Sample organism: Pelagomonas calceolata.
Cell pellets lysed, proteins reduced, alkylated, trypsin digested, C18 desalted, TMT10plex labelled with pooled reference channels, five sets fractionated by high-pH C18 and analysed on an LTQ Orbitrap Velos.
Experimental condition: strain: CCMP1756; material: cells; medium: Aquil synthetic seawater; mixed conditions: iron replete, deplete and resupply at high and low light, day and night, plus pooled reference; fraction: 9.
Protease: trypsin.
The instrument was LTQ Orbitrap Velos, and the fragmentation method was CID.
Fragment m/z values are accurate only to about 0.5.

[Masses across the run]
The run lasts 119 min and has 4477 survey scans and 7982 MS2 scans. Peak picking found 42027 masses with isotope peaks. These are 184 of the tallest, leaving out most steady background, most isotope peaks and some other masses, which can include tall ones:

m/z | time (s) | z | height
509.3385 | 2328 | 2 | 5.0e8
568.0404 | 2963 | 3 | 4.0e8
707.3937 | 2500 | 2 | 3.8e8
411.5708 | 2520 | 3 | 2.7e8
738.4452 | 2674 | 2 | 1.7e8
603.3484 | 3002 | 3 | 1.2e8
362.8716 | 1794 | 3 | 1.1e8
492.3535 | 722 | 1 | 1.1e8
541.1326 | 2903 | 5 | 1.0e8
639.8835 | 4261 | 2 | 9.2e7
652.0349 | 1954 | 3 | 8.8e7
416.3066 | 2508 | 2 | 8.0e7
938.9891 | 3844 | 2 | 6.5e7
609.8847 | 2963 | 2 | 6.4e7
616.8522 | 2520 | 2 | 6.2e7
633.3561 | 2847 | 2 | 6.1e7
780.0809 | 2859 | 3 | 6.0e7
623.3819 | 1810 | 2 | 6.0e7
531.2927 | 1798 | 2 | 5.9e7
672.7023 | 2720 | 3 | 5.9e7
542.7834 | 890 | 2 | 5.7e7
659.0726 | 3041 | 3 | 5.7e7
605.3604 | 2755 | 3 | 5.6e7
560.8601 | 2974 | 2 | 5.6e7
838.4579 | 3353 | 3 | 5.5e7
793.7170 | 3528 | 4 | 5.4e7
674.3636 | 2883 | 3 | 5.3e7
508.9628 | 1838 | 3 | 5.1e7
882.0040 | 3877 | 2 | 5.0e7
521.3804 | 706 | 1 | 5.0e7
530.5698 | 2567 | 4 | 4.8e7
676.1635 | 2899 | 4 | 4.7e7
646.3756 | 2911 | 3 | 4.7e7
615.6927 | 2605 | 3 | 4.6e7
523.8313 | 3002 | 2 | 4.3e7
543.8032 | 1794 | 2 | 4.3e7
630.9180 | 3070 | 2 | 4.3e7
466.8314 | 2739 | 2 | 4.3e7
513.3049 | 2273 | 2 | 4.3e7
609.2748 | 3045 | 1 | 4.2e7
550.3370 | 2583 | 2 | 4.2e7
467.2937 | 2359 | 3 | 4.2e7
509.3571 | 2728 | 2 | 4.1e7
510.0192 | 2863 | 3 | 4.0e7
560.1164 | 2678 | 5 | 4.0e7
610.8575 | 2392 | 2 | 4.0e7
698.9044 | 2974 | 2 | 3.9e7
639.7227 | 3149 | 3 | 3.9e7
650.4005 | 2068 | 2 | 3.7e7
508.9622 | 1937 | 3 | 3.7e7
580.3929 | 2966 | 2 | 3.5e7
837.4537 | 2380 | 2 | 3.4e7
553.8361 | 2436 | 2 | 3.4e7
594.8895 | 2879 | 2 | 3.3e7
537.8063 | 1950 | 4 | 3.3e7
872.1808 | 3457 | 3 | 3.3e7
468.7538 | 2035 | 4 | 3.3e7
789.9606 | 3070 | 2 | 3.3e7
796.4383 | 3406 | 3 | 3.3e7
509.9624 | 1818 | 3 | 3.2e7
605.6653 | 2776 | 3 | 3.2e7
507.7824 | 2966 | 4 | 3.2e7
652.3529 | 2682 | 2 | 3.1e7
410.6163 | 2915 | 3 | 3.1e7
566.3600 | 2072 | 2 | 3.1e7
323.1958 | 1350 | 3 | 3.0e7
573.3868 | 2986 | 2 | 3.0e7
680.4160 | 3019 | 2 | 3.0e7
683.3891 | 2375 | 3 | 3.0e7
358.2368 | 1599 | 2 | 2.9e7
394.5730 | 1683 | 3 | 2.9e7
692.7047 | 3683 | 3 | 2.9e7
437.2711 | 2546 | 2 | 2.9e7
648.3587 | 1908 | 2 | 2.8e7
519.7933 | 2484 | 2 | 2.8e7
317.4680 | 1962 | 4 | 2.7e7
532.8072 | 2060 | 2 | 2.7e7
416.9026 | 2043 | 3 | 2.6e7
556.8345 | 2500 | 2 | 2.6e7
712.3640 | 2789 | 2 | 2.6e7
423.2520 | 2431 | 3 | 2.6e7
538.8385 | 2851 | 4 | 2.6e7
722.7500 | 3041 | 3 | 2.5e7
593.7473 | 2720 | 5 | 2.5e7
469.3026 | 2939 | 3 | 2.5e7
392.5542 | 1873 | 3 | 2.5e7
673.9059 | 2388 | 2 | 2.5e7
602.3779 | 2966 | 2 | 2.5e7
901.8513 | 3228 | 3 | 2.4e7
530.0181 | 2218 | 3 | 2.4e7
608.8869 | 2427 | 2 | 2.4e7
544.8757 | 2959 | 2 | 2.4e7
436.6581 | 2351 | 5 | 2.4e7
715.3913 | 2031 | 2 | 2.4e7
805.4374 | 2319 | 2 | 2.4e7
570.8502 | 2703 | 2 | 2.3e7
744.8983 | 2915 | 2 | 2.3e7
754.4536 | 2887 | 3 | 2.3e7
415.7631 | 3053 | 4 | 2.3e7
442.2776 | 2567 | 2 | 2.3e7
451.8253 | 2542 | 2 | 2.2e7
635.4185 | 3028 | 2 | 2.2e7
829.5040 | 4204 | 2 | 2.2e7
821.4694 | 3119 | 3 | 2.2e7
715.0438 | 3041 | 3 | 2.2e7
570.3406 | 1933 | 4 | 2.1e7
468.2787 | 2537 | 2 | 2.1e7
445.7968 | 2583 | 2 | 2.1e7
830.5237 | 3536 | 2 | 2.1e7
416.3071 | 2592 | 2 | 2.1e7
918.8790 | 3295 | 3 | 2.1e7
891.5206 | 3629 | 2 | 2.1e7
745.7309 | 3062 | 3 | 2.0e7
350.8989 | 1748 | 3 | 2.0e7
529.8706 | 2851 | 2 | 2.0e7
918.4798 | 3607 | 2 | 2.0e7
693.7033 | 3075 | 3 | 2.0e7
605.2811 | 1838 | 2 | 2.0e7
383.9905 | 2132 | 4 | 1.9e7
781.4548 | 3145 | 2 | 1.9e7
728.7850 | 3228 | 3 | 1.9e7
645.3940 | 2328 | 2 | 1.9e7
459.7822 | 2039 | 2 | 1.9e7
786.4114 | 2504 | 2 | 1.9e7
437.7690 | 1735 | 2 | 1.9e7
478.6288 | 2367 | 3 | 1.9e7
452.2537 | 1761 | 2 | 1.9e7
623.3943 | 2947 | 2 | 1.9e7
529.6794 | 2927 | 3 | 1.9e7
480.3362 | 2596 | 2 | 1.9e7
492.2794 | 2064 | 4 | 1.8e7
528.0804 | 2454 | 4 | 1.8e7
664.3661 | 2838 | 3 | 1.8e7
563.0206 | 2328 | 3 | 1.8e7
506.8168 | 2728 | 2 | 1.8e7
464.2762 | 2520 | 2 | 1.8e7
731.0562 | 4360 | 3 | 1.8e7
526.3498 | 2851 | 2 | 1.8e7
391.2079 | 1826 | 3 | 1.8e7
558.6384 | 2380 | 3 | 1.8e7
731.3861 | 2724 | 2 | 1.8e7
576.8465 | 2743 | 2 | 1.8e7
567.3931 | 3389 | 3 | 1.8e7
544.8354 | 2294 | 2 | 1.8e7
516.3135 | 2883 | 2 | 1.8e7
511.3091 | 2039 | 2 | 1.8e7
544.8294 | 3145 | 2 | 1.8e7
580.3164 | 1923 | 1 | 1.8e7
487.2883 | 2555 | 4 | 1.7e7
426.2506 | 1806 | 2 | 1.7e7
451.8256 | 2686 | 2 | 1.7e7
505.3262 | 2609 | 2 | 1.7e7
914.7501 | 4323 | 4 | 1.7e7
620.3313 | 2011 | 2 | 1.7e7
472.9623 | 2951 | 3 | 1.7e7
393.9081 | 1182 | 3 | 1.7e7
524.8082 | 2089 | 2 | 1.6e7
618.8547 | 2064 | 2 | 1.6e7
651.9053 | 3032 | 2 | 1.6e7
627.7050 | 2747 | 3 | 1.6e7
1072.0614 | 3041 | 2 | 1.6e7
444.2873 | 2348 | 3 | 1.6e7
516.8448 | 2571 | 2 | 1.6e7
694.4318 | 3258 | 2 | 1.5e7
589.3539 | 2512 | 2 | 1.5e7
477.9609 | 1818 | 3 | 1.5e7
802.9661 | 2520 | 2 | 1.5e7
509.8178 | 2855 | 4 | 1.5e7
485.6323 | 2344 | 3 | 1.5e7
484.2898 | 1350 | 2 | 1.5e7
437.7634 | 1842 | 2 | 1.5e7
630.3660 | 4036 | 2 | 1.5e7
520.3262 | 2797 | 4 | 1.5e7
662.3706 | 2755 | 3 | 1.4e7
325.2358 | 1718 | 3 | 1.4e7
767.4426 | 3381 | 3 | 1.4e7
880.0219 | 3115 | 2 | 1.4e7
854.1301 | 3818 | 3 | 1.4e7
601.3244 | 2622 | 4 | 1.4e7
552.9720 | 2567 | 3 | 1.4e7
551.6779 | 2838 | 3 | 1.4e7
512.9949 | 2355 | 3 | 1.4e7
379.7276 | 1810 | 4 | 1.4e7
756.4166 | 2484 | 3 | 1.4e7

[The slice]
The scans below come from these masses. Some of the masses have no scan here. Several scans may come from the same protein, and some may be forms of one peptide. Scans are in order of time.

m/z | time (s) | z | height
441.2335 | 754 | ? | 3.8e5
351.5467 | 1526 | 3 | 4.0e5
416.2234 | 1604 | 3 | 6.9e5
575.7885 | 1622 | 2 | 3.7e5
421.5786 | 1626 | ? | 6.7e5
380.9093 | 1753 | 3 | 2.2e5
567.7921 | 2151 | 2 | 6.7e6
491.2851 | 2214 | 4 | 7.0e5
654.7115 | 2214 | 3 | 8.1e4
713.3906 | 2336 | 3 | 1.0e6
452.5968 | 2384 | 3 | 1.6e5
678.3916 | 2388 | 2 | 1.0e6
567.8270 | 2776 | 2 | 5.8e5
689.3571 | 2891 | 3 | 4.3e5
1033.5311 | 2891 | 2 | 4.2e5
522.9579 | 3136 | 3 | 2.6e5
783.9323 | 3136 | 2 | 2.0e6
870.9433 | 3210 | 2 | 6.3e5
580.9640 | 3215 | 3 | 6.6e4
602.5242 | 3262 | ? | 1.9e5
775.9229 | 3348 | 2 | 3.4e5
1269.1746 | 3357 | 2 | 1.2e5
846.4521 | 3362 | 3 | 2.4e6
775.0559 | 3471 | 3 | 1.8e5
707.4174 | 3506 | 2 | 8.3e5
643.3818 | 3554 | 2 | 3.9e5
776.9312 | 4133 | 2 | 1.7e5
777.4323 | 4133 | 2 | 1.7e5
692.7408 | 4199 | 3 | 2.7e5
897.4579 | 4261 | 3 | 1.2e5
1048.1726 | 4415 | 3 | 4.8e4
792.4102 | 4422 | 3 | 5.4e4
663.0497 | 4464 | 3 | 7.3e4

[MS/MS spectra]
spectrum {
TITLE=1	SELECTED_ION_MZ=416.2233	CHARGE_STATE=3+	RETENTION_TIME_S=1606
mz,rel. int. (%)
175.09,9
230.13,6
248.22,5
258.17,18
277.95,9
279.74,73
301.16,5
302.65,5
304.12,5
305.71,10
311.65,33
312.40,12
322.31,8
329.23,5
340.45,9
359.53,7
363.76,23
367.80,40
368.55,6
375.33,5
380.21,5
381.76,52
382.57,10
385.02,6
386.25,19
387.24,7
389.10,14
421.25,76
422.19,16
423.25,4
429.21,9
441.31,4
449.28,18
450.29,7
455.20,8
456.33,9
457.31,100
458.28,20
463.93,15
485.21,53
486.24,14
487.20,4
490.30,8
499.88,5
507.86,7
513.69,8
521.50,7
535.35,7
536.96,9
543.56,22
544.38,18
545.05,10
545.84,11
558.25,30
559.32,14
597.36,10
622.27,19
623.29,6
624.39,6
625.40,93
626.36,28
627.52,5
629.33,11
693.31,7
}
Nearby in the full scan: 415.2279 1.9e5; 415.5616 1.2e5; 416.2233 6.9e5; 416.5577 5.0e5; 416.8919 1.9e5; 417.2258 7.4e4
Plausible peptides:
1) [TMT6plex]-VGAPAHYM[Oxidation]R (99%)
Source protein: Plastid light harvesting protein (PECAL_2P08930, A0A8J2WUK1)
Identified fragments: y1+ = 175.09, b4++ = 277.95, y4++ = 311.65, b1+ = 329.23, b6++ = 381.76, b2+ = 386.25, b2+ M+1 = 387.24, a3+ = 429.21, b3+ = 457.31, b3+ M+1 = 458.28, y3+ = 485.21, y3+ M+1 = 486.24, b8++ = 536.96, y4+ = 622.27, y4+ M+1 = 623.29, b5+ = 625.40, b5+ M+1 = 626.36, y5+ = 693.31

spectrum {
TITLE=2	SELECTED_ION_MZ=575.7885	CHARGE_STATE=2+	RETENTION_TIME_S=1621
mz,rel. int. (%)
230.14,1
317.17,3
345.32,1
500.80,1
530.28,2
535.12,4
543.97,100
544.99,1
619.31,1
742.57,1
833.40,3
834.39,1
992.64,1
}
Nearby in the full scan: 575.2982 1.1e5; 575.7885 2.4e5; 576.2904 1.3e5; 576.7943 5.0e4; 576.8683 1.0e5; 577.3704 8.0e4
Plausible peptides:
1) [TMT6plex]-DM[Oxidation]ELANGR (90%)
Source protein: Uncharacterized protein (PECAL_3P20540, A0A8J2SSN6)
Identified fragments: a1+ = 317.17, y5+ = 530.28

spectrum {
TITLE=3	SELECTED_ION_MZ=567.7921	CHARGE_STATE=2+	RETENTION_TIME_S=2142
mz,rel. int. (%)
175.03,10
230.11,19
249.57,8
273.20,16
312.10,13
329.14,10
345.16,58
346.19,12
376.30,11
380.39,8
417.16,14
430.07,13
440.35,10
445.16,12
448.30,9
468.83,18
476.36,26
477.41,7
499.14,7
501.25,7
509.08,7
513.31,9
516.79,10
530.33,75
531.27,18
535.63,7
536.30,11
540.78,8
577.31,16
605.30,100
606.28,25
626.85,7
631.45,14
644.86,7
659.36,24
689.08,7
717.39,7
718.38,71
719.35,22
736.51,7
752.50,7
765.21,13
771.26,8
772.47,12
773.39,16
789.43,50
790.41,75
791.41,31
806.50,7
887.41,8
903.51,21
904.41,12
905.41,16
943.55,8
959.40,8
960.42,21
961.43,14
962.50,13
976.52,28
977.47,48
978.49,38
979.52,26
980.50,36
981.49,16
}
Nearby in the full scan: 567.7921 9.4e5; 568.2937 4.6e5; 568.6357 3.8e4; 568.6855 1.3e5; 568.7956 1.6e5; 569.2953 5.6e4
Plausible peptides:
1) [TMT6plex]-DMELANGR (99%)
Source protein: Uncharacterized protein (PECAL_3P20540, A0A8J2SSN6)
Identified fragments: y1+ = 175.03, y3-NH3+ = 329.14, b1+ = 345.16, y3+ = 346.19, y4+ = 417.16, a2+ = 448.30, b2+ = 476.36, b2+ M+1 = 477.41, y5-NH3+ = 513.31, y5+ = 530.33, y5+ M+1 = 531.27, a3+ = 577.31, b3+ = 605.30, b3+ M+1 = 606.28, y6+ = 659.36, b4+ = 718.38, b4+ M+1 = 719.35, y7-NH3+ = 773.39, b5+ = 789.43, y7+ = 790.41, y7+ M+1 = 791.41, b6+ = 903.51, b6+ M+1 = 904.41, b7-NH3+ = 943.55, b7+ = 960.42, b7+ M+1 = 961.43

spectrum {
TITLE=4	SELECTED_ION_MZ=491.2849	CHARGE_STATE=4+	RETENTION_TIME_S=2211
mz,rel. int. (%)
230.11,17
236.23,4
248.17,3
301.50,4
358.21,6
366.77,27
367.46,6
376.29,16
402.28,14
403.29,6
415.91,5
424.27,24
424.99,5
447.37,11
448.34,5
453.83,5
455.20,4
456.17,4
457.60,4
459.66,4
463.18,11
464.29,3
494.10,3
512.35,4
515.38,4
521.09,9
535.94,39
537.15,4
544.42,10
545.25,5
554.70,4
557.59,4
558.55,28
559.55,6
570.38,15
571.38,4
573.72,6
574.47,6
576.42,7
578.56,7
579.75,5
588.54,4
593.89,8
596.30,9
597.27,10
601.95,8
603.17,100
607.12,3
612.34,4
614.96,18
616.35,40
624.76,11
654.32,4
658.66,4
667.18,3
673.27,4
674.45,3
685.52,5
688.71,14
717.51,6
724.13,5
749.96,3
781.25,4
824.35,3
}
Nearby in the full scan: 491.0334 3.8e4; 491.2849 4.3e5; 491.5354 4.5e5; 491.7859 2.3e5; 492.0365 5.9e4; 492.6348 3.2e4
Plausible peptides:
1) [TMT6plex]-ATPAFIREDREAK[TMT6plex] (99%)
Source protein: CCHC-type domain-containing protein (PECAL_1P31440, A0A8J2WUY9)
Identified fragments: y4++ = 366.77, y1+ = 376.29, b2+ = 402.28, y5++ = 424.27, y2+ = 447.37, b10+++ = 463.18, y11+++ = 521.09, b8++ = 558.55, b4+ = 570.38, b4+ M+1 = 571.38, y3+ = 576.42, b5+ = 717.51

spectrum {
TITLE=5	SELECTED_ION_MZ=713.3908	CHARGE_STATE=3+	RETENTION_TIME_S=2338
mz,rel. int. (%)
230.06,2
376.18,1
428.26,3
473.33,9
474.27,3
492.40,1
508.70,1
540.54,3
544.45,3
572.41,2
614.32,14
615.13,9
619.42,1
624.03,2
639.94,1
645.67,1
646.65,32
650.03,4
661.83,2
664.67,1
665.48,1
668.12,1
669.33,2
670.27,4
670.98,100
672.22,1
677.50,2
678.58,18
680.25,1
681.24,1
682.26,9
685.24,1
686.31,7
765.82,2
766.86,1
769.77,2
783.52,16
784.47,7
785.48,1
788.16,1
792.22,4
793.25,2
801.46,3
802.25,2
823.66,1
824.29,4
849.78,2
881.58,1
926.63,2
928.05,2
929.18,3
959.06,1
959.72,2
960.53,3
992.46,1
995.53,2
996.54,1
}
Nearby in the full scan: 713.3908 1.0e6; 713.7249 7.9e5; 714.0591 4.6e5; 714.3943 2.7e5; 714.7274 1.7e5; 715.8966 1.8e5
Plausible peptides:
1) [TMT6plex]-M[Oxidation]DFK[TMT6plex]M[Oxidation]PDAPAAPK[TMT6plex] (98%)
Source protein: Uncharacterized protein (PECAL_2P14040, A0A8J2SJY7)
Identified fragments: y2+ = 473.33, y3+ = 544.45, b7-H2O++ = 669.33, b7++ = 678.58, y6+ = 783.52, y6+ M+1 = 784.47, y8+ = 995.53

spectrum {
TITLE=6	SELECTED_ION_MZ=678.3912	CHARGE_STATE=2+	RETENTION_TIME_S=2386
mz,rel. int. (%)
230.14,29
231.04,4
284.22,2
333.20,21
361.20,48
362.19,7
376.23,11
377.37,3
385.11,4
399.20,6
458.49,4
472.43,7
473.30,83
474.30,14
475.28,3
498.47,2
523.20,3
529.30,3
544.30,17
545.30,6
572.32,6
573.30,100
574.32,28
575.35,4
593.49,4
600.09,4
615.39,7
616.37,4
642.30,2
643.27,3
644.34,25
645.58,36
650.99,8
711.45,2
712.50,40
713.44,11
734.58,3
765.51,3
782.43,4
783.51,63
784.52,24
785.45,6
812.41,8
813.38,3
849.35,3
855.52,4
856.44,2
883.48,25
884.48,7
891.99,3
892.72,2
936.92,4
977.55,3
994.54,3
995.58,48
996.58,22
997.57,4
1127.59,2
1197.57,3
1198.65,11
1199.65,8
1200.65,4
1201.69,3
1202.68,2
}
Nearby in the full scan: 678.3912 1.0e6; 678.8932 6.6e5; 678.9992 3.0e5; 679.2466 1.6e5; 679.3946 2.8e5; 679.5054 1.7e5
Compared with scan 5, this peptide measures about 782.38 Da lighter. The peaks in common include that scan's y2+, y3+, y6+ and y8+.
Plausible peptides:
1) [TMT6plex]-MPDAPAAPK[TMT6plex] (99%)
Source protein: Uncharacterized protein (PECAL_2P14040, A0A8J2SJY7)
Identified fragments: a1+ = 333.20, b1+ = 361.20, b1+ M+1 = 362.19, y1+ = 376.23, y1+ M+1 = 377.37, y2+ = 473.30, y2+ M+1 = 474.30, y8++ = 498.47, y3+ = 544.30, b3+ = 573.30, b3+ M+1 = 574.32, y4+ = 615.39, b4+ = 644.34, y5+ = 712.50, y5+ M+1 = 713.44, y6-H2O+ = 765.51, y6+ = 783.51, y6+ M+1 = 784.52, b6+ = 812.41, b6+ M+1 = 813.38, b7+ = 883.48, b7+ M+1 = 884.48, y8-H2O+ = 977.55, y8+ = 995.58, y8+ M+1 = 996.58

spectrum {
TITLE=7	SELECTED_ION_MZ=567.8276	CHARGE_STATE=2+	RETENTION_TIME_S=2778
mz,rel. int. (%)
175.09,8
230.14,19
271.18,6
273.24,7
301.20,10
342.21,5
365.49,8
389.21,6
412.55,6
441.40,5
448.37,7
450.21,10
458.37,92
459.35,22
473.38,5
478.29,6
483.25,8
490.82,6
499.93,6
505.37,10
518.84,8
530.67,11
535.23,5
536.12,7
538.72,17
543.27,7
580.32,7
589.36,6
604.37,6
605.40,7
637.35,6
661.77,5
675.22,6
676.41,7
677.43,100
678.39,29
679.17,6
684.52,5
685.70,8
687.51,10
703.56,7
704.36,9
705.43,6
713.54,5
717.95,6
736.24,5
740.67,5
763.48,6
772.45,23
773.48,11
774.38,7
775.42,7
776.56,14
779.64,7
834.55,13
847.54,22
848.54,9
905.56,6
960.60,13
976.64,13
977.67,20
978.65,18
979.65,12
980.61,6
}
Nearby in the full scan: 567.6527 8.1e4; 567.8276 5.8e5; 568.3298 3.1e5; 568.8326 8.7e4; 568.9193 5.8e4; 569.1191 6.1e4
Plausible peptides:
1) [TMT6plex]-AFGGDVALR (90%)
Source protein: Inosine/uridine-preferring nucleoside hydrolase domain-containing protein (PECAL_3P25940, A0A8J2WL85)
Identified fragments: y1+ = 175.09, y2-NH3+ = 271.18, a1+ = 273.24, b1+ = 301.20, y3-NH3+ = 342.21, y4-NH3+ = 441.40, b2+ = 448.37, y4+ = 458.37, y4+ M+1 = 459.35, b3+ = 505.37, b5+ = 677.43, b5+ M+1 = 678.39, y7+ = 687.51, b6+ = 776.56, y8+ = 834.55, b7+ = 847.54, b7+ M+1 = 848.54, b8+ = 960.60

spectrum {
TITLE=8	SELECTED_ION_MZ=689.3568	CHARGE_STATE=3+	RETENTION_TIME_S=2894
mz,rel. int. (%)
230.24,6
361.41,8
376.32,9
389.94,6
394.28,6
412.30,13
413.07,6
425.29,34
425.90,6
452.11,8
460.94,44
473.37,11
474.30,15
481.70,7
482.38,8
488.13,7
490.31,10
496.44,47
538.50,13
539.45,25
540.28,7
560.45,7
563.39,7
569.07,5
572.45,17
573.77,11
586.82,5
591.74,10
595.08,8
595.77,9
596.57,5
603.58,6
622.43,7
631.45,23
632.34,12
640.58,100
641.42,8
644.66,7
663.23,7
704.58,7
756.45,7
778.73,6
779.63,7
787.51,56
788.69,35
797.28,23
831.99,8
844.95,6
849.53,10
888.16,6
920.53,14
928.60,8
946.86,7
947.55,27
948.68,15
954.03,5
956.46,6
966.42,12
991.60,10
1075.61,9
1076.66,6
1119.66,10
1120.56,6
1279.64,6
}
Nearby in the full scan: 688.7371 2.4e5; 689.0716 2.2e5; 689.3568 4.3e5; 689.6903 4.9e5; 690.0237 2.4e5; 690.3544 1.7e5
Plausible peptides:
1) [TMT6plex]-VSFSQAAAQC[Carbamidomethyl]PVTESVR (99%)
Source protein: Uncharacterized protein (PECAL_6P19430, A0A8J2T3B3)
Identified fragments: y3+ = 361.41, y7++ = 394.28, b6++ = 425.29, b7++ = 460.94, y4-NH3+ = 473.37, y8++ = 474.30, y4+ = 490.31, b8++ = 496.44, y9++ = 538.50, b9++ = 560.45, b3+ = 563.39, y10++ = 573.77, a4+ = 622.43, b10-H2O++ = 631.45, b10++ = 640.58, y7+ = 787.51, y7+ M+1 = 788.69, b6+ = 849.53, b15-H2O++ = 888.16, b7+ = 920.53, y8+ = 947.55, y8+ M+1 = 948.68, b8+ = 991.60, y9+ = 1075.61, y9+ M+1 = 1076.66, b9+ = 1119.66, b9+ M+1 = 1120.56, b10+ = 1279.64

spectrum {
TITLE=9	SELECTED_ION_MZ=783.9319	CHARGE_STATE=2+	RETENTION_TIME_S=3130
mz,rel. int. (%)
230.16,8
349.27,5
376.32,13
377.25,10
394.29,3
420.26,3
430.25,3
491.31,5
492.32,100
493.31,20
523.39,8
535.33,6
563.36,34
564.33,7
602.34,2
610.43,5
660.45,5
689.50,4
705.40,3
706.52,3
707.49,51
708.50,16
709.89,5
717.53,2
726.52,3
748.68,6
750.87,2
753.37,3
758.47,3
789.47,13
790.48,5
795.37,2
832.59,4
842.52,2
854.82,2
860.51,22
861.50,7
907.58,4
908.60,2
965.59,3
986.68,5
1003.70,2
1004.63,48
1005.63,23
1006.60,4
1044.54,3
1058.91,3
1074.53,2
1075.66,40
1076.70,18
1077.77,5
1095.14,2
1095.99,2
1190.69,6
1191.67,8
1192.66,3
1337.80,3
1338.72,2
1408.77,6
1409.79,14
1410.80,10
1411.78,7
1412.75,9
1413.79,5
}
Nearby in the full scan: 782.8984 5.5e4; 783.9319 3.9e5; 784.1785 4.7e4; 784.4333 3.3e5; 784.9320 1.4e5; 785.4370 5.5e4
Plausible peptides:
1) [TMT6plex]-FDAPEAPSFK[TMT6plex] (99%)
Source protein: a variant or close relative of Uncharacterized protein (PECAL_2P14040, A0A8J2SJY7)
Identified fragments: a1+ = 349.27, y1+ = 376.32, b1+ = 377.25, b2+ = 492.32, b2+ M+1 = 493.31, y2+ = 523.39, a3+ = 535.33, b3+ = 563.36, b3+ M+1 = 564.33, y3+ = 610.43, b4+ = 660.45, y4-H2O+ = 689.50, y4+ = 707.49, y4+ M+1 = 708.50, b5+ = 789.47, b5+ M+1 = 790.48, a6+ = 832.59, b6-H2O+ = 842.52, b6+ = 860.51, b6+ M+1 = 861.50, y6+ = 907.58, y6+ M+1 = 908.60, y7-H2O+ = 986.68, y7+ = 1004.63, y7+ M+1 = 1005.63, b8+ = 1044.54, y8+ = 1075.66, y8+ M+1 = 1076.70, y9+ = 1190.69, b9+ = 1191.67, b9+ M+1 = 1192.66

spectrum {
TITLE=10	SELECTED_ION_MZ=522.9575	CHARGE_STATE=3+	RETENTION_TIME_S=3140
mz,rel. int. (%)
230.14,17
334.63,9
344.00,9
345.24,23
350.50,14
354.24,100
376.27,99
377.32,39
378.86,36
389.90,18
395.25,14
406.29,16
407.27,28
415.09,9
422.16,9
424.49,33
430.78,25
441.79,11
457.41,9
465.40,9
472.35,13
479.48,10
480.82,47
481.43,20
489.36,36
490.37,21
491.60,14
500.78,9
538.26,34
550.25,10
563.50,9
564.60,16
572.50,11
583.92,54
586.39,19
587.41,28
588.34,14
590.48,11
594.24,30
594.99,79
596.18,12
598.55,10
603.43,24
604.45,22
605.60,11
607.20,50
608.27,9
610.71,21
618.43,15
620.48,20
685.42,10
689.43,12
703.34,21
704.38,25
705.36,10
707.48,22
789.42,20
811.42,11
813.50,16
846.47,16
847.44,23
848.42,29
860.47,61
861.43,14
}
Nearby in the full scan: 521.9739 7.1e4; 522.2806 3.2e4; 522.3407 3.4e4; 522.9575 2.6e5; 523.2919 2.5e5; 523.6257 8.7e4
Same neutral mass as scan 9, at another charge and at about the same time. The peaks in common include that scan's b5+, b6+, y1+ and y4+.
Plausible peptides:
1) [TMT6plex]-FDAPEAPSFK[TMT6plex] (99%)
Source protein: a variant or close relative of Uncharacterized protein (PECAL_2P14040, A0A8J2SJY7)
Identified fragments: y4++ = 354.24, y1+ = 376.27, y5++ = 389.90, b5++ = 395.25, b6++ = 430.78, b7++ = 479.48, y8++ = 538.26, y4-H2O+ = 689.43, y4+ = 707.48, b5+ = 789.42, b6+ = 860.47, b6+ M+1 = 861.43

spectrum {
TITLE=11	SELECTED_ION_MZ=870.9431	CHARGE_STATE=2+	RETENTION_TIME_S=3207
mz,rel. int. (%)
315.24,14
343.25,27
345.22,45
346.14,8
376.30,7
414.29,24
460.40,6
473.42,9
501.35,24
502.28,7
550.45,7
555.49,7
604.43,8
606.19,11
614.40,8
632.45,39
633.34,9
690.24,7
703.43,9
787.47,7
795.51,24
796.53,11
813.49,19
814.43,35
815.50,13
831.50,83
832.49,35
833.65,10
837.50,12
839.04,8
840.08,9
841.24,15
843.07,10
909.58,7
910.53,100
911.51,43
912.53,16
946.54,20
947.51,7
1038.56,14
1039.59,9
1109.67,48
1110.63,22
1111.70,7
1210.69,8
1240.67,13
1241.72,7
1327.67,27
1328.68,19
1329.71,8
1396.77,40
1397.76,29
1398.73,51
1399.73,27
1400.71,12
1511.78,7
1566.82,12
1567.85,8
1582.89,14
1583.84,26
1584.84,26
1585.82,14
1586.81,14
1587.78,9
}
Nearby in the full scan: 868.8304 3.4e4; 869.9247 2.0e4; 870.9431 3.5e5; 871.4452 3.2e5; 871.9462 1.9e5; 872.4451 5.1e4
Plausible peptides:
1) [TMT6plex]-LASMYDQATADAVR (99%)
Source protein: Triosephosphate isomerase (PCAL00307_LOCUS16104, A0A7S4A1D2)
Identified fragments: a1+ = 315.24, b1+ = 343.25, y3+ = 345.22, b2+ = 414.29, y4+ = 460.40, a3+ = 473.42, b3+ = 501.35, b3+ M+1 = 502.28, y10++ = 555.49, a4+ = 604.43, b4-H2O+ or y6-H2O+ = 614.40, y6+ or b4+ = 632.45, y7+ = 703.43, b5+ = 795.51, b5+ M+1 = 796.53, y8-H2O+ = 813.49, y8-NH3+ = 814.43, y8-NH3+ M+1 = 815.50, y8+ = 831.50, y8+ M+1 = 832.49, b6+ = 910.53, b6+ M+1 = 911.51, y9+ = 946.54, y9+ M+1 = 947.51, b7+ = 1038.56, b7+ M+1 = 1039.59, y10+ or b8+ = 1109.67, b9+ = 1210.69, y11+ = 1240.67, y11+ M+1 = 1241.72, y12+ = 1327.67, y12+ M+1 = 1328.68, b11+ = 1396.77, b11+ M+1 = 1397.76, y13+ = 1398.73, y13+ M+1 = 1399.73, b13+ = 1566.82, b13+ M+1 = 1567.85

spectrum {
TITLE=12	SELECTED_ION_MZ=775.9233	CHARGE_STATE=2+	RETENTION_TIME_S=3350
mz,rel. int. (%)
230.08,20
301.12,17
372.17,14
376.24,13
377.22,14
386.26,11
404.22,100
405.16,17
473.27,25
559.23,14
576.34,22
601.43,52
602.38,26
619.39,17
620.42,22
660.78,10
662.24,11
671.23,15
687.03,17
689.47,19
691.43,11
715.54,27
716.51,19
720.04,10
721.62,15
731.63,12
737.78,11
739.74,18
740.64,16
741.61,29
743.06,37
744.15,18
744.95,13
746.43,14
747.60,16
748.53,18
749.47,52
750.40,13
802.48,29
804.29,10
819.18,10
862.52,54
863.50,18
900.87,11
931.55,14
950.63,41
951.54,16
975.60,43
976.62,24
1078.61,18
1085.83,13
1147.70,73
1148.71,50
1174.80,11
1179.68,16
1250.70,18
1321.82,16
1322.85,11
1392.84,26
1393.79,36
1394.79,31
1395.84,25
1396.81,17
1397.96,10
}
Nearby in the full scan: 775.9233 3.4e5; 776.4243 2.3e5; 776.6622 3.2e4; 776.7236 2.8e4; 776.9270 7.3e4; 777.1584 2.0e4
Plausible peptides:
1) [TMT6plex]-AATFELLGDGTAR (99%)
Source protein: histidine kinase (PECAL_4P02860, A0A8J2SRG2)
Identified fragments: b1+ = 301.12, b2+ = 372.17, y4-H2O+ = 386.26, y4+ = 404.22, y4+ M+1 = 405.16, b3+ = 473.27, y6+ = 576.34, b4+ = 620.42, y7+ = 689.47, b5+ = 749.47, b5+ M+1 = 750.40, y8+ = 802.48, b6+ = 862.52, b6+ M+1 = 863.50, y9+ = 931.55, b7+ = 975.60, b7+ M+1 = 976.62, y10+ = 1078.61, b9+ = 1147.70, b9+ M+1 = 1148.71, y11+ = 1179.68, y12+ = 1250.70

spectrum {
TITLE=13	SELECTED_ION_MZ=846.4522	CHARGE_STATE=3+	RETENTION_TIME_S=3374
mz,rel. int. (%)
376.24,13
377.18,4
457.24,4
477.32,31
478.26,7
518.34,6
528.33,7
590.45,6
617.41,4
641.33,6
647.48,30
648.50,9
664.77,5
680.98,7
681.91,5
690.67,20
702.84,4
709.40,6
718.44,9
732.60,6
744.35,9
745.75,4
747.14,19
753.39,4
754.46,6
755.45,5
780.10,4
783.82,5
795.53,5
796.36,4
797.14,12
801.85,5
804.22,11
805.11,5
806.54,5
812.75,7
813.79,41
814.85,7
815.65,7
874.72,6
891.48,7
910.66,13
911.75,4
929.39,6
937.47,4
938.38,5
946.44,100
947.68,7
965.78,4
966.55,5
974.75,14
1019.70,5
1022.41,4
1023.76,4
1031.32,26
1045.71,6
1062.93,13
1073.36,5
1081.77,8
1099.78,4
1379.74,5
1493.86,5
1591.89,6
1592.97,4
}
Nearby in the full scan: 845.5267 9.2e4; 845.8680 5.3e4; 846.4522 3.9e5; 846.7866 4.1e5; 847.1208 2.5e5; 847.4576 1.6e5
Plausible peptides:
1) [TMT6plex]-QVASEFGGC[Carbamidomethyl]DVLVNNAGITK[TMT6plex] (99%)
Source protein: 3-oxoacyl-[acyl-carrier-protein] reductase (PECAL_4P16730, A0A8J2WZY6)
Identified fragments: y1+ = 376.24, y1+ M+1 = 377.18, b2+ = 457.24, y2+ = 477.32, y2+ M+1 = 478.26, b3+ = 528.33, y3+ = 590.45, y4+ = 647.48, y4+ M+1 = 648.50, b11++ = 690.67, y5+ = 718.44, b5+ = 744.35, b12++ = 747.14, y13++ = 795.53, b6+ = 891.48, b15++ = 910.66, y7+ = 946.44, b17++ = 974.75, b18++ = 1031.32, y8+ = 1045.71, b11+ = 1379.74, b13+ = 1591.89, b13+ M+1 = 1592.97

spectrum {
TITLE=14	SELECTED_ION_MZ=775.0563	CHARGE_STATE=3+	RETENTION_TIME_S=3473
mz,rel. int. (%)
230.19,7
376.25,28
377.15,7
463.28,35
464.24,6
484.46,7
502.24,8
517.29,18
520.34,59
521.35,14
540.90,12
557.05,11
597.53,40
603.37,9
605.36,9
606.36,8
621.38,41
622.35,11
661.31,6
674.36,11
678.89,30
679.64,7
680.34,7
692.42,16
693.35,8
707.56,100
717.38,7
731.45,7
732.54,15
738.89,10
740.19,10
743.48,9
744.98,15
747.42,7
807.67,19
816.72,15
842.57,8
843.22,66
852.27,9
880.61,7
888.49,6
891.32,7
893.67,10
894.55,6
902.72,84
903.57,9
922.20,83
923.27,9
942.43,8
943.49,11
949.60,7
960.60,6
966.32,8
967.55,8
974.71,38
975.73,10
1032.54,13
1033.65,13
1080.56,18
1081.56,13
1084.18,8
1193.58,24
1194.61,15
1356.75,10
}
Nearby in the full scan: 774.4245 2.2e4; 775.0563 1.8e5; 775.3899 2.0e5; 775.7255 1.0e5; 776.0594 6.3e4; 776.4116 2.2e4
Plausible peptides:
1) [TMT6plex]-LSADDYDAIYGMSATGSK[TMT6plex] (99%)
Source protein: Uncharacterized protein (PECAL_2P14040, A0A8J2SJY7)
Identified fragments: y1+ = 376.25, y1+ M+1 = 377.15, y2+ = 463.28, y2+ M+1 = 464.24, y8++ = 484.46, y3-H2O+ = 502.24, y3+ = 520.34, y3+ M+1 = 521.35, b8++ = 540.90, b9++ = 597.53, y4-H2O+ = 603.37, y4+ = 621.38, y5-H2O+ = 674.36, b10++ = 678.89, y5+ = 692.42, y5+ M+1 = 693.35, b11++ = 707.56, b5+ = 731.45, b13++ = 816.72, b14-H2O++ = 843.22, b14++ = 852.27, b15++ = 902.72, b16-H2O++ = 922.20, y8-H2O+ = 949.60, y8+ = 967.55, b17++ = 974.71, b8+ = 1080.56, b8+ M+1 = 1081.56, b9+ = 1193.58, b9+ M+1 = 1194.61, b10+ = 1356.75

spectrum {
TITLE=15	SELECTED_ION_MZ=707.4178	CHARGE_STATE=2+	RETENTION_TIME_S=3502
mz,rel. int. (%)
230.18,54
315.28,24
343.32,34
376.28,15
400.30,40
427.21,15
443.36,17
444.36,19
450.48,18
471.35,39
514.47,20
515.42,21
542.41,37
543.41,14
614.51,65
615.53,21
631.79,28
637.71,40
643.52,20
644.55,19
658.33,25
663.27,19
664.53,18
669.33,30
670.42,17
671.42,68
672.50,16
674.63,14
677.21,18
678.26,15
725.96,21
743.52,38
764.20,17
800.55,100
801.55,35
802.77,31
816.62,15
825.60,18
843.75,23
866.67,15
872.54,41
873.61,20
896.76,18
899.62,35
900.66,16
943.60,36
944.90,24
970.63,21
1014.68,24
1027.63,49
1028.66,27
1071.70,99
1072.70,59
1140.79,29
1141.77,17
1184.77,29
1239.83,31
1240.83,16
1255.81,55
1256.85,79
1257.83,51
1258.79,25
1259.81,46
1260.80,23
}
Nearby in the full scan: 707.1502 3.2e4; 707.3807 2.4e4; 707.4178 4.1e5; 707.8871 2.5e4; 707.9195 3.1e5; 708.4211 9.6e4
Plausible peptides:
1) [TMT6plex]-LGAAEEVAGLVR (99%)
Source protein: 3-oxoacyl-[acyl-carrier-protein] reductase (PECAL_4P16730, A0A8J2WZY6)
Identified fragments: a1+ = 315.28, b1+ = 343.32, b2+ = 400.30, a3+ = 443.36, y4+ = 444.36, b3+ = 471.35, a4+ = 514.47, y5+ = 515.42, b4+ = 542.41, b4+ M+1 = 543.41, y6+ = 614.51, y6+ M+1 = 615.53, a5+ = 643.52, b5+ = 671.42, b5+ M+1 = 672.50, y7+ = 743.52, b6+ = 800.55, b6+ M+1 = 801.55, y8+ = 872.54, y8+ M+1 = 873.61, b7+ = 899.62, b7+ M+1 = 900.66, y9+ = 943.60, b8+ = 970.63, y10+ = 1014.68, b9+ = 1027.63, b9+ M+1 = 1028.66, y11+ = 1071.70, y11+ M+1 = 1072.70, b10+ = 1140.79, b10+ M+1 = 1141.77, b11+ = 1239.83, b11+ M+1 = 1240.83

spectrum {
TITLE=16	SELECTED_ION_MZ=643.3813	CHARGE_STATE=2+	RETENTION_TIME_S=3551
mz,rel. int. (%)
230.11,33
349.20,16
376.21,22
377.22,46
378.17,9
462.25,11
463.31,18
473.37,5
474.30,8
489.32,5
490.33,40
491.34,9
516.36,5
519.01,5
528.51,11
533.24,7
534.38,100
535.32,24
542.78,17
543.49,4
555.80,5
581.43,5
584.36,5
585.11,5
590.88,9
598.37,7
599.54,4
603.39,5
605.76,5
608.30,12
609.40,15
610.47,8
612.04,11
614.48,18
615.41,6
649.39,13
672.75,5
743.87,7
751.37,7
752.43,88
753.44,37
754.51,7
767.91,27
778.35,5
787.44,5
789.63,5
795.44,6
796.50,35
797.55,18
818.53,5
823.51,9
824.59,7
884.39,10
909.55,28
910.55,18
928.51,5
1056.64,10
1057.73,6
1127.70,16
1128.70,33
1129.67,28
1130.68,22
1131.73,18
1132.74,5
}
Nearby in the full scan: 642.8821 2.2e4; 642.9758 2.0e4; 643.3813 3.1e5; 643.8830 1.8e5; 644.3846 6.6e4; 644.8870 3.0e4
Plausible peptides:
1) [TMT6plex]-FLFDASK[TMT6plex] (99%)
Source protein: CCDC81 HU domain-containing protein (PECAL_4P02190, A0A8J2SU03)
Identified fragments: a1+ = 349.20, y1+ = 376.21, b1+ = 377.22, b1+ M+1 = 378.17, a2+ = 462.25, y2+ = 463.31, b2+ = 490.33, b2+ M+1 = 491.34, y3-H2O+ = 516.36, y3+ = 534.38, y3+ M+1 = 535.32, a3+ = 609.40, y4+ = 649.39, b4+ = 752.43, b4+ M+1 = 753.44, y5-H2O+ = 778.35, a5+ = 795.44, y5+ = 796.50, y5+ M+1 = 797.55, b5+ = 823.51, y6+ = 909.55, b6+ = 910.55

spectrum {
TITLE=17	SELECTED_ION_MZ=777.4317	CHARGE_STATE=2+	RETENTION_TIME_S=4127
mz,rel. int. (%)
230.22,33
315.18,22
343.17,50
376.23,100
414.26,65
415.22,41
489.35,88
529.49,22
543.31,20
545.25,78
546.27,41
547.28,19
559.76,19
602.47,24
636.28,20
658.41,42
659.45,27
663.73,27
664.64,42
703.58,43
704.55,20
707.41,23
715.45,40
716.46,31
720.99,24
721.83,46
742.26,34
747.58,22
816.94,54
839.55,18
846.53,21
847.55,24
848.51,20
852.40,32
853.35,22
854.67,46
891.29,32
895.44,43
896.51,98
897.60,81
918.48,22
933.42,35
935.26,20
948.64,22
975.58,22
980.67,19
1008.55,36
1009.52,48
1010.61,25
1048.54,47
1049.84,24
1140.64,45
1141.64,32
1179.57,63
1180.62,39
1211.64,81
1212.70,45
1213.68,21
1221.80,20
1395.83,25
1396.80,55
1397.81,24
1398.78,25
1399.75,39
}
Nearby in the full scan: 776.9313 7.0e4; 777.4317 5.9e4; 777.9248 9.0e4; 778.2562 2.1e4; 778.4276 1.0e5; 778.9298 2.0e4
Plausible peptides:
1) [TMT6plex]-LAMLGMAGFVSAR via the M+1 peak (99%)
Source protein: Uncharacterized protein (PECAL_3P20540, A0A8J2SSN6)
Identified fragments: a1+ or y3-H2O+ = 315.18, b1+ = 343.17, b2+ = 414.26, b3+ = 545.25, y6+ = 636.28, b4+ = 658.41, y7+ = 707.41, b5+ = 715.45, b6+ = 846.53, y9+ = 895.44, y10+ = 1008.55

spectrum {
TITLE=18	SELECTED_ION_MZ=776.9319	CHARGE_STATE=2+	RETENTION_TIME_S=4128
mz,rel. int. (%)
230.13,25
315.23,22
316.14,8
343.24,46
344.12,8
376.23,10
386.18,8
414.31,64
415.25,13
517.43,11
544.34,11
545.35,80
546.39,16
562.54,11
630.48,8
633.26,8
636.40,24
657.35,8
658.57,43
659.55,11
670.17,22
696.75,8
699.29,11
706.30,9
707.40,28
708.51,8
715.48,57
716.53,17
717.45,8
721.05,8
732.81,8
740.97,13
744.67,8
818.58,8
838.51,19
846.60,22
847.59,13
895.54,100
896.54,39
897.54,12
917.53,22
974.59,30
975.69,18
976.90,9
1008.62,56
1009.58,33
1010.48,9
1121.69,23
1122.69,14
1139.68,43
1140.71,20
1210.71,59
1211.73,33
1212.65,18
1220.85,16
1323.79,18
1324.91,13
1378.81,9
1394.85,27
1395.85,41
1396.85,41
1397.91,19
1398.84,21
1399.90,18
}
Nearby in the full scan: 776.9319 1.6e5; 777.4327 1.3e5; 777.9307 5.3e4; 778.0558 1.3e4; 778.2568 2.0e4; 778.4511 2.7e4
Plausible peptides:
1) [TMT6plex]-LAMLGMAGFVSAR (99%)
Source protein: Uncharacterized protein (PECAL_3P20540, A0A8J2SSN6)
Identified fragments: a1+ or y3-H2O+ = 315.23, b1+ = 343.24, b2+ = 414.31, a3+ = 517.43, b3+ = 545.35, b3+ M+1 = 546.39, a4+ = 630.48, y6+ = 636.40, b4+ = 658.57, b4+ M+1 = 659.55, y7+ = 707.40, y7+ M+1 = 708.51, b5+ = 715.48, b5+ M+1 = 716.53, a6+ = 818.58, y8+ = 838.51, b6+ = 846.60, b6+ M+1 = 847.59, y9+ = 895.54, y9+ M+1 = 896.54, b7+ = 917.53, b8+ = 974.59, b8+ M+1 = 975.69, y10+ = 1008.62, y10+ M+1 = 1009.58, b9+ = 1121.69, b9+ M+1 = 1122.69, y11+ = 1139.68, y11+ M+1 = 1140.71, y12+ = 1210.71, y12+ M+1 = 1211.73, b10+ = 1220.85, b12+ = 1378.81

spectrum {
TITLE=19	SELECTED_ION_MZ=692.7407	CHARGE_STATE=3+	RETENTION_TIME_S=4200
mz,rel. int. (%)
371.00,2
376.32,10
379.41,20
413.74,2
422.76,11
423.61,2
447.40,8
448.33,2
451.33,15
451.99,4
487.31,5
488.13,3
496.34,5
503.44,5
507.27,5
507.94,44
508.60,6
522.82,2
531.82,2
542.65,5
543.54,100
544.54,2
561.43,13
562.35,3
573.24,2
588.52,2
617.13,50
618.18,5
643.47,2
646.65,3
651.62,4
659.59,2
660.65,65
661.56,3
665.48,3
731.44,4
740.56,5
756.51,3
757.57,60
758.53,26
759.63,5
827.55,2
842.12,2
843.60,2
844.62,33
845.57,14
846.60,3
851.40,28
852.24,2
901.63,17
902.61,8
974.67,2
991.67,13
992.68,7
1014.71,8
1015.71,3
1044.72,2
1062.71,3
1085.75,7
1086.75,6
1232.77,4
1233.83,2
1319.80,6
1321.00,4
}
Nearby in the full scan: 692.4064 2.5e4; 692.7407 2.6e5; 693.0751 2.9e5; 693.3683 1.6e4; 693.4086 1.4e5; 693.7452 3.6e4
Plausible peptides:
1) [TMT6plex]-ATTDLLGLAFSPVNAK[TMT6plex] (99%)
Source protein: Coronin (PECAL_2P06230, A0A8J2SIV8)
Identified fragments: y1+ = 376.32, y5++ = 379.41, y6++ or b6++ = 422.76, y2+ = 447.40, y2+ M+1 = 448.33, b7++ = 451.33, y7++ = 496.34, b3+ = 503.44, b8++ = 507.94, y8++ = 531.82, b9++ = 543.54, y3+ = 561.43, y3+ M+1 = 562.35, y9++ = 588.52, y10++ or b10++ = 617.13, y4-NH3+ = 643.47, b11++ or y4+ = 660.65, b5+ = 731.44, y5-NH3+ = 740.56, y5+ = 757.57, y6+ or b6+ = 844.62, b15++ = 851.40, b7+ = 901.63, b7+ M+1 = 902.61, y7-NH3+ = 974.67, y7+ = 991.67, y7+ M+1 = 992.68, b8+ = 1014.71, b8+ M+1 = 1015.71, y8+ = 1062.71, b9+ = 1085.75, b9+ M+1 = 1086.75, b11+ = 1319.80, b11+ M+1 = 1321.00

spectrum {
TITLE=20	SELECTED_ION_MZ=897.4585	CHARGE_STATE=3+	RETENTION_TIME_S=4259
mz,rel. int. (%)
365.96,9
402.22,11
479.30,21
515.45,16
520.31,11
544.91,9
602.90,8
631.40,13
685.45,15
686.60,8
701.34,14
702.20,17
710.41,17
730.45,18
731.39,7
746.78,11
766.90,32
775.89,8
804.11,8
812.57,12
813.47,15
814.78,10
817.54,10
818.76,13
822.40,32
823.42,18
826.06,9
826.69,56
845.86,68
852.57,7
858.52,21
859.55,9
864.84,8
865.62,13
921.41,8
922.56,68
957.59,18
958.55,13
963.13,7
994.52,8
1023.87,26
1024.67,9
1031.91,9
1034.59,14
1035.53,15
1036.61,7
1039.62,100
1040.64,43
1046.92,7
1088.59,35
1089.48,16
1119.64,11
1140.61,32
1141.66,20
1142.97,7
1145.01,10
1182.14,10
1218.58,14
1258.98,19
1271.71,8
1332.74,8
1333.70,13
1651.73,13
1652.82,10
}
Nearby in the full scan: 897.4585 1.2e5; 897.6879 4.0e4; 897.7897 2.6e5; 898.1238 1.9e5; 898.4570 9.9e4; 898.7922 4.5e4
Plausible peptides:
1) [TMT6plex]-AMAGAVQVMDESMTPEQGLLNLR (99%)
Source protein: EF-hand domain-containing protein (PECAL_3P12580, A0A8J2SFT2)
Identified fragments: y3+ = 402.22, b8++ = 479.30, y4+ = 515.45, y9++ = 520.31, b5+ = 631.40, y6+ = 685.45, y6+ M+1 = 686.60, b12-H2O++ = 701.34, b12++ = 710.41, b6+ = 730.45, b6+ M+1 = 731.39, b13-H2O++ = 766.90, b13++ = 775.89, y7+ = 813.47, b14-H2O++ = 817.54, b14++ = 826.69, b7+ = 858.52, b7+ M+1 = 859.55, b8+ = 957.59, b8+ M+1 = 958.55, b17-H2O++ = 994.52, b18++ = 1031.91, y9+ = 1039.62, y9+ M+1 = 1040.64, b9+ or b19++ = 1088.59, y10+ = 1140.61, y10+ M+1 = 1141.66, b20++ = 1145.01, b22++ = 1258.98, y11+ = 1271.71, b11+ = 1332.74, b14+ = 1651.73, b14+ M+1 = 1652.82

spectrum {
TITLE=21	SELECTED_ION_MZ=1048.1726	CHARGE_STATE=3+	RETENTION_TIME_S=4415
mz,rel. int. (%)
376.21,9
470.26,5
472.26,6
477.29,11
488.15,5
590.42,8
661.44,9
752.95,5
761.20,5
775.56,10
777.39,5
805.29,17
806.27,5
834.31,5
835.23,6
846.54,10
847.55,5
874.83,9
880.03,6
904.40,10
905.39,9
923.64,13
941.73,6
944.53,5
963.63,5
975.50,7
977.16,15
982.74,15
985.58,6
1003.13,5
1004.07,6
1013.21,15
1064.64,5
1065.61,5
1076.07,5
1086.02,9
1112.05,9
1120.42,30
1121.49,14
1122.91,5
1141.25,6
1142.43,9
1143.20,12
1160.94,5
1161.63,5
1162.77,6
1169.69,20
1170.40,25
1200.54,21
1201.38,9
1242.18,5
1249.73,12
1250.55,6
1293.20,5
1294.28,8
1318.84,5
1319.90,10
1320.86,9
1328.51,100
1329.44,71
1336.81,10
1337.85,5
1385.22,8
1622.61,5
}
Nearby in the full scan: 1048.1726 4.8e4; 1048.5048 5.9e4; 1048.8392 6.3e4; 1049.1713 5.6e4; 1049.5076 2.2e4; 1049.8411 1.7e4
Plausible peptides: unknown

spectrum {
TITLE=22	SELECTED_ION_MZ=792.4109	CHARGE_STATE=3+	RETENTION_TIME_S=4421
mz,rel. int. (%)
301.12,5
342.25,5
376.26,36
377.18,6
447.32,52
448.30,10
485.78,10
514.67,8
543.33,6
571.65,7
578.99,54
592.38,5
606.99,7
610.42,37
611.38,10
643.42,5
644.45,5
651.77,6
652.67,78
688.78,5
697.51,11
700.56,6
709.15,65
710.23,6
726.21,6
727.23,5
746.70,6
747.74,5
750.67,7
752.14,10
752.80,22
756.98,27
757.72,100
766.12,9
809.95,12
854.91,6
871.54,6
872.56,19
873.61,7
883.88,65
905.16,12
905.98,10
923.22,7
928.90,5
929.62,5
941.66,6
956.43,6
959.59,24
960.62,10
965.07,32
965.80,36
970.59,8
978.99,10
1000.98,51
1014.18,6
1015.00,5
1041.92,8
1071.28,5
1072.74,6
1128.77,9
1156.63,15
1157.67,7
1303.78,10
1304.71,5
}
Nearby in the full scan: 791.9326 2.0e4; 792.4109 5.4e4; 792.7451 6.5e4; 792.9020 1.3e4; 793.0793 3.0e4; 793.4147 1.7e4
Plausible peptides:
1) [TMT6plex]-APAASDEVDAFLSDFYAK[TMT6plex] (99%)
Source protein: Protein-serine/threonine kinase (PCAL00307_LOCUS22651, A0A6U1J821)
Identified fragments: b1+ = 301.12, y1+ = 376.26, y1+ M+1 = 377.18, y2+ = 447.32, y2+ M+1 = 448.30, b8++ = 485.78, b9++ = 543.33, b10++ = 578.99, y3-H2O+ = 592.38, y3+ = 610.42, y3+ M+1 = 611.38, b11-H2O++ = 643.42, b11++ = 652.67, b12++ = 709.15, y11++ or b13++ = 752.80, b14++ = 809.95, b7+ = 871.54, y5+ = 872.56, y5+ M+1 = 873.61, b15++ = 883.88, y6+ = 959.59, y6+ M+1 = 960.62, b16++ = 965.07, b8+ = 970.59, y7+ = 1072.74, b10+ = 1156.63, b10+ M+1 = 1157.67, b11+ = 1303.78, b11+ M+1 = 1304.71

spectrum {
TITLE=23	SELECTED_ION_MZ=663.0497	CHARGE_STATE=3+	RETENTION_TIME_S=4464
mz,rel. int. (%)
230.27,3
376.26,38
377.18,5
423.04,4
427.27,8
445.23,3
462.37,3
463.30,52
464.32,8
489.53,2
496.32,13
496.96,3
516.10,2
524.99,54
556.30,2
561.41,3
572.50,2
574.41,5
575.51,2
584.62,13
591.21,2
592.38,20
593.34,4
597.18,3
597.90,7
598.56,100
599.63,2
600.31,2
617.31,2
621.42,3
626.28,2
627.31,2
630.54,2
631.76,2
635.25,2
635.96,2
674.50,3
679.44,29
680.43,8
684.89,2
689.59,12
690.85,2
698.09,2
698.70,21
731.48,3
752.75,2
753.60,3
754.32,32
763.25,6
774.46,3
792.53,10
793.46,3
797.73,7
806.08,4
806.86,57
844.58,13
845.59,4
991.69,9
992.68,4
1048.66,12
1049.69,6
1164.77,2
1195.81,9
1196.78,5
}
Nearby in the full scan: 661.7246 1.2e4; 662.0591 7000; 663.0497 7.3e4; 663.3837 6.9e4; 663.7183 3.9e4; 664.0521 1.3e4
Plausible peptides:
1) [TMT6plex]-LAM[Oxidation]IGLFGFLSESK[TMT6plex] (99%)
Source protein: Plastid light harvesting protein (PECAL_2P08930, A0A8J2WUK1)
Identified fragments: y1+ = 376.26, y1+ M+1 = 377.18, y2+ = 463.30, y2+ M+1 = 464.32, b7++ = 496.32, b8++ = 524.99, b3+ = 561.41, y8++ = 572.50, y3-H2O+ = 574.41, y3-H2O+ M+1 = 575.51, y3+ = 592.38, y3+ M+1 = 593.34, b9++ = 598.56, b4+ = 674.50, y4+ = 679.44, y4+ M+1 = 680.43, b11-H2O++ = 689.59, b11++ = 698.70, b5+ = 731.48, b12-H2O++ = 754.32, y5-H2O+ = 774.46, y5+ = 792.53, y5+ M+1 = 793.46, b13++ = 806.86, b6+ = 844.58, b6+ M+1 = 845.59, b7+ = 991.69, b7+ M+1 = 992.68, b8+ = 1048.66, b8+ M+1 = 1049.69, b9+ = 1195.81, b9+ M+1 = 1196.78

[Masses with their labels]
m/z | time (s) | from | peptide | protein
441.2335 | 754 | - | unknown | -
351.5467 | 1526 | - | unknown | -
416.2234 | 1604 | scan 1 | [TMT6plex]-VGAPAHYM[Oxidation]R | Plastid light harvesting protein (A0A8J2WUK1)
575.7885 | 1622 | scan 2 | [TMT6plex]-DM[Oxidation]ELANGR | Uncharacterized protein (A0A8J2SSN6)
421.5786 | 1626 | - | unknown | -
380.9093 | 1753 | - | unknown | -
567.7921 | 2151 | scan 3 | [TMT6plex]-DMELANGR | Uncharacterized protein (A0A8J2SSN6)
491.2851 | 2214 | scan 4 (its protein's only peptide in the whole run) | [TMT6plex]-ATPAFIREDREAK[TMT6plex] | CCHC-type domain-containing protein (A0A8J2WUY9) (rests on one peptide)
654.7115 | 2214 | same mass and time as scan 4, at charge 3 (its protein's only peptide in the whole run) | [TMT6plex]-ATPAFIREDREAK[TMT6plex] | CCHC-type domain-containing protein (A0A8J2WUY9) (rests on one peptide)
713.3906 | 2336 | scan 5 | [TMT6plex]-M[Oxidation]DFK[TMT6plex]M[Oxidation]PDAPAAPK[TMT6plex] | Uncharacterized protein (A0A8J2SJY7)
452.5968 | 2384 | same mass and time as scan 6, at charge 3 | [TMT6plex]-MPDAPAAPK[TMT6plex] | Uncharacterized protein (A0A8J2SJY7)
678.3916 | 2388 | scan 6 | [TMT6plex]-MPDAPAAPK[TMT6plex] | Uncharacterized protein (A0A8J2SJY7)
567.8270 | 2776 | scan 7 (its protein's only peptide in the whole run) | [TMT6plex]-AFGGDVALR | Inosine/uridine-preferring nucleoside hydrolase domain-containing protein (A0A8J2WL85) (rests on one peptide)
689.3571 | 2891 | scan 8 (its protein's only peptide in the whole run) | [TMT6plex]-VSFSQAAAQC[Carbamidomethyl]PVTESVR | Uncharacterized protein (A0A8J2T3B3) (rests on one peptide)
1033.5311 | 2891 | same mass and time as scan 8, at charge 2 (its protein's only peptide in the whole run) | [TMT6plex]-VSFSQAAAQC[Carbamidomethyl]PVTESVR | Uncharacterized protein (A0A8J2T3B3) (rests on one peptide)
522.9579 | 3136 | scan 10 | [TMT6plex]-FDAPEAPSFK[TMT6plex] | a variant or close relative of Uncharacterized protein (A0A8J2SJY7)
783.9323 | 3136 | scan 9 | [TMT6plex]-FDAPEAPSFK[TMT6plex] | a variant or close relative of Uncharacterized protein (A0A8J2SJY7)
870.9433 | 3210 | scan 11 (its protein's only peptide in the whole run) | [TMT6plex]-LASMYDQATADAVR | Triosephosphate isomerase (A0A7S4A1D2) (rests on one peptide)
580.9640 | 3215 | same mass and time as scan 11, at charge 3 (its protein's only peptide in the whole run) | [TMT6plex]-LASMYDQATADAVR | Triosephosphate isomerase (A0A7S4A1D2) (rests on one peptide)
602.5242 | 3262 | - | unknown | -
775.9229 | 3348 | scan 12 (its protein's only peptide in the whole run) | [TMT6plex]-AATFELLGDGTAR | histidine kinase (A0A8J2SRG2) (rests on one peptide)
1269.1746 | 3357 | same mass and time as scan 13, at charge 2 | [TMT6plex]-QVASEFGGC[Carbamidomethyl]DVLVNNAGITK[TMT6plex] | 3-oxoacyl-[acyl-carrier-protein] reductase (A0A8J2WZY6)
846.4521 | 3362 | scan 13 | [TMT6plex]-QVASEFGGC[Carbamidomethyl]DVLVNNAGITK[TMT6plex] | 3-oxoacyl-[acyl-carrier-protein] reductase (A0A8J2WZY6)
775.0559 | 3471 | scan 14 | [TMT6plex]-LSADDYDAIYGMSATGSK[TMT6plex] | Uncharacterized protein (A0A8J2SJY7)
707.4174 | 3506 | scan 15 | [TMT6plex]-LGAAEEVAGLVR | 3-oxoacyl-[acyl-carrier-protein] reductase (A0A8J2WZY6)
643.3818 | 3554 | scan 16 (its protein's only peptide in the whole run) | [TMT6plex]-FLFDASK[TMT6plex] | CCDC81 HU domain-containing protein (A0A8J2SU03) (rests on one peptide)
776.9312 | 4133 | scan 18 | [TMT6plex]-LAMLGMAGFVSAR | Uncharacterized protein (A0A8J2SSN6)
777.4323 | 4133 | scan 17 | [TMT6plex]-LAMLGMAGFVSAR via the M+1 peak | Uncharacterized protein (A0A8J2SSN6)
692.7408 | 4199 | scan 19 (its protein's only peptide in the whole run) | [TMT6plex]-ATTDLLGLAFSPVNAK[TMT6plex] | Coronin (A0A8J2SIV8) (rests on one peptide)
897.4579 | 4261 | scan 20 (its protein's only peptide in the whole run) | [TMT6plex]-AMAGAVQVMDESMTPEQGLLNLR | EF-hand domain-containing protein (A0A8J2SFT2) (rests on one peptide)
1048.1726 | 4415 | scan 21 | unknown | -
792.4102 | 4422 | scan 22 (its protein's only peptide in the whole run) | [TMT6plex]-APAASDEVDAFLSDFYAK[TMT6plex] | Protein-serine/threonine kinase (A0A6U1J821) (rests on one peptide)
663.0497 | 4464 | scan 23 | [TMT6plex]-LAM[Oxidation]IGLFGFLSESK[TMT6plex] | Plastid light harvesting protein (A0A8J2WUK1)

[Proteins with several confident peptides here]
- Scans 1 and 23: 2 peptides of Plastid light harvesting protein (PECAL_2P08930, A0A8J2WUK1). These scans cover residues 143-151 and 205-218 of its 248 residues.
- Scans 2, 3, 17 and 18: 2 peptides of Uncharacterized protein (PECAL_3P20540, A0A8J2SSN6). These scans cover residues 270-290 of its 317 residues.
- Scans 5, 6, 9, 10 and 14: 4 peptides of Uncharacterized protein (PECAL_2P14040, A0A8J2SJY7) or of its close relatives.
- Scans 13 and 15: 2 peptides of 3-oxoacyl-[acyl-carrier-protein] reductase (PECAL_4P16730, A0A8J2WZY6). These scans cover residues 108-127 and 245-256 of its 284 residues.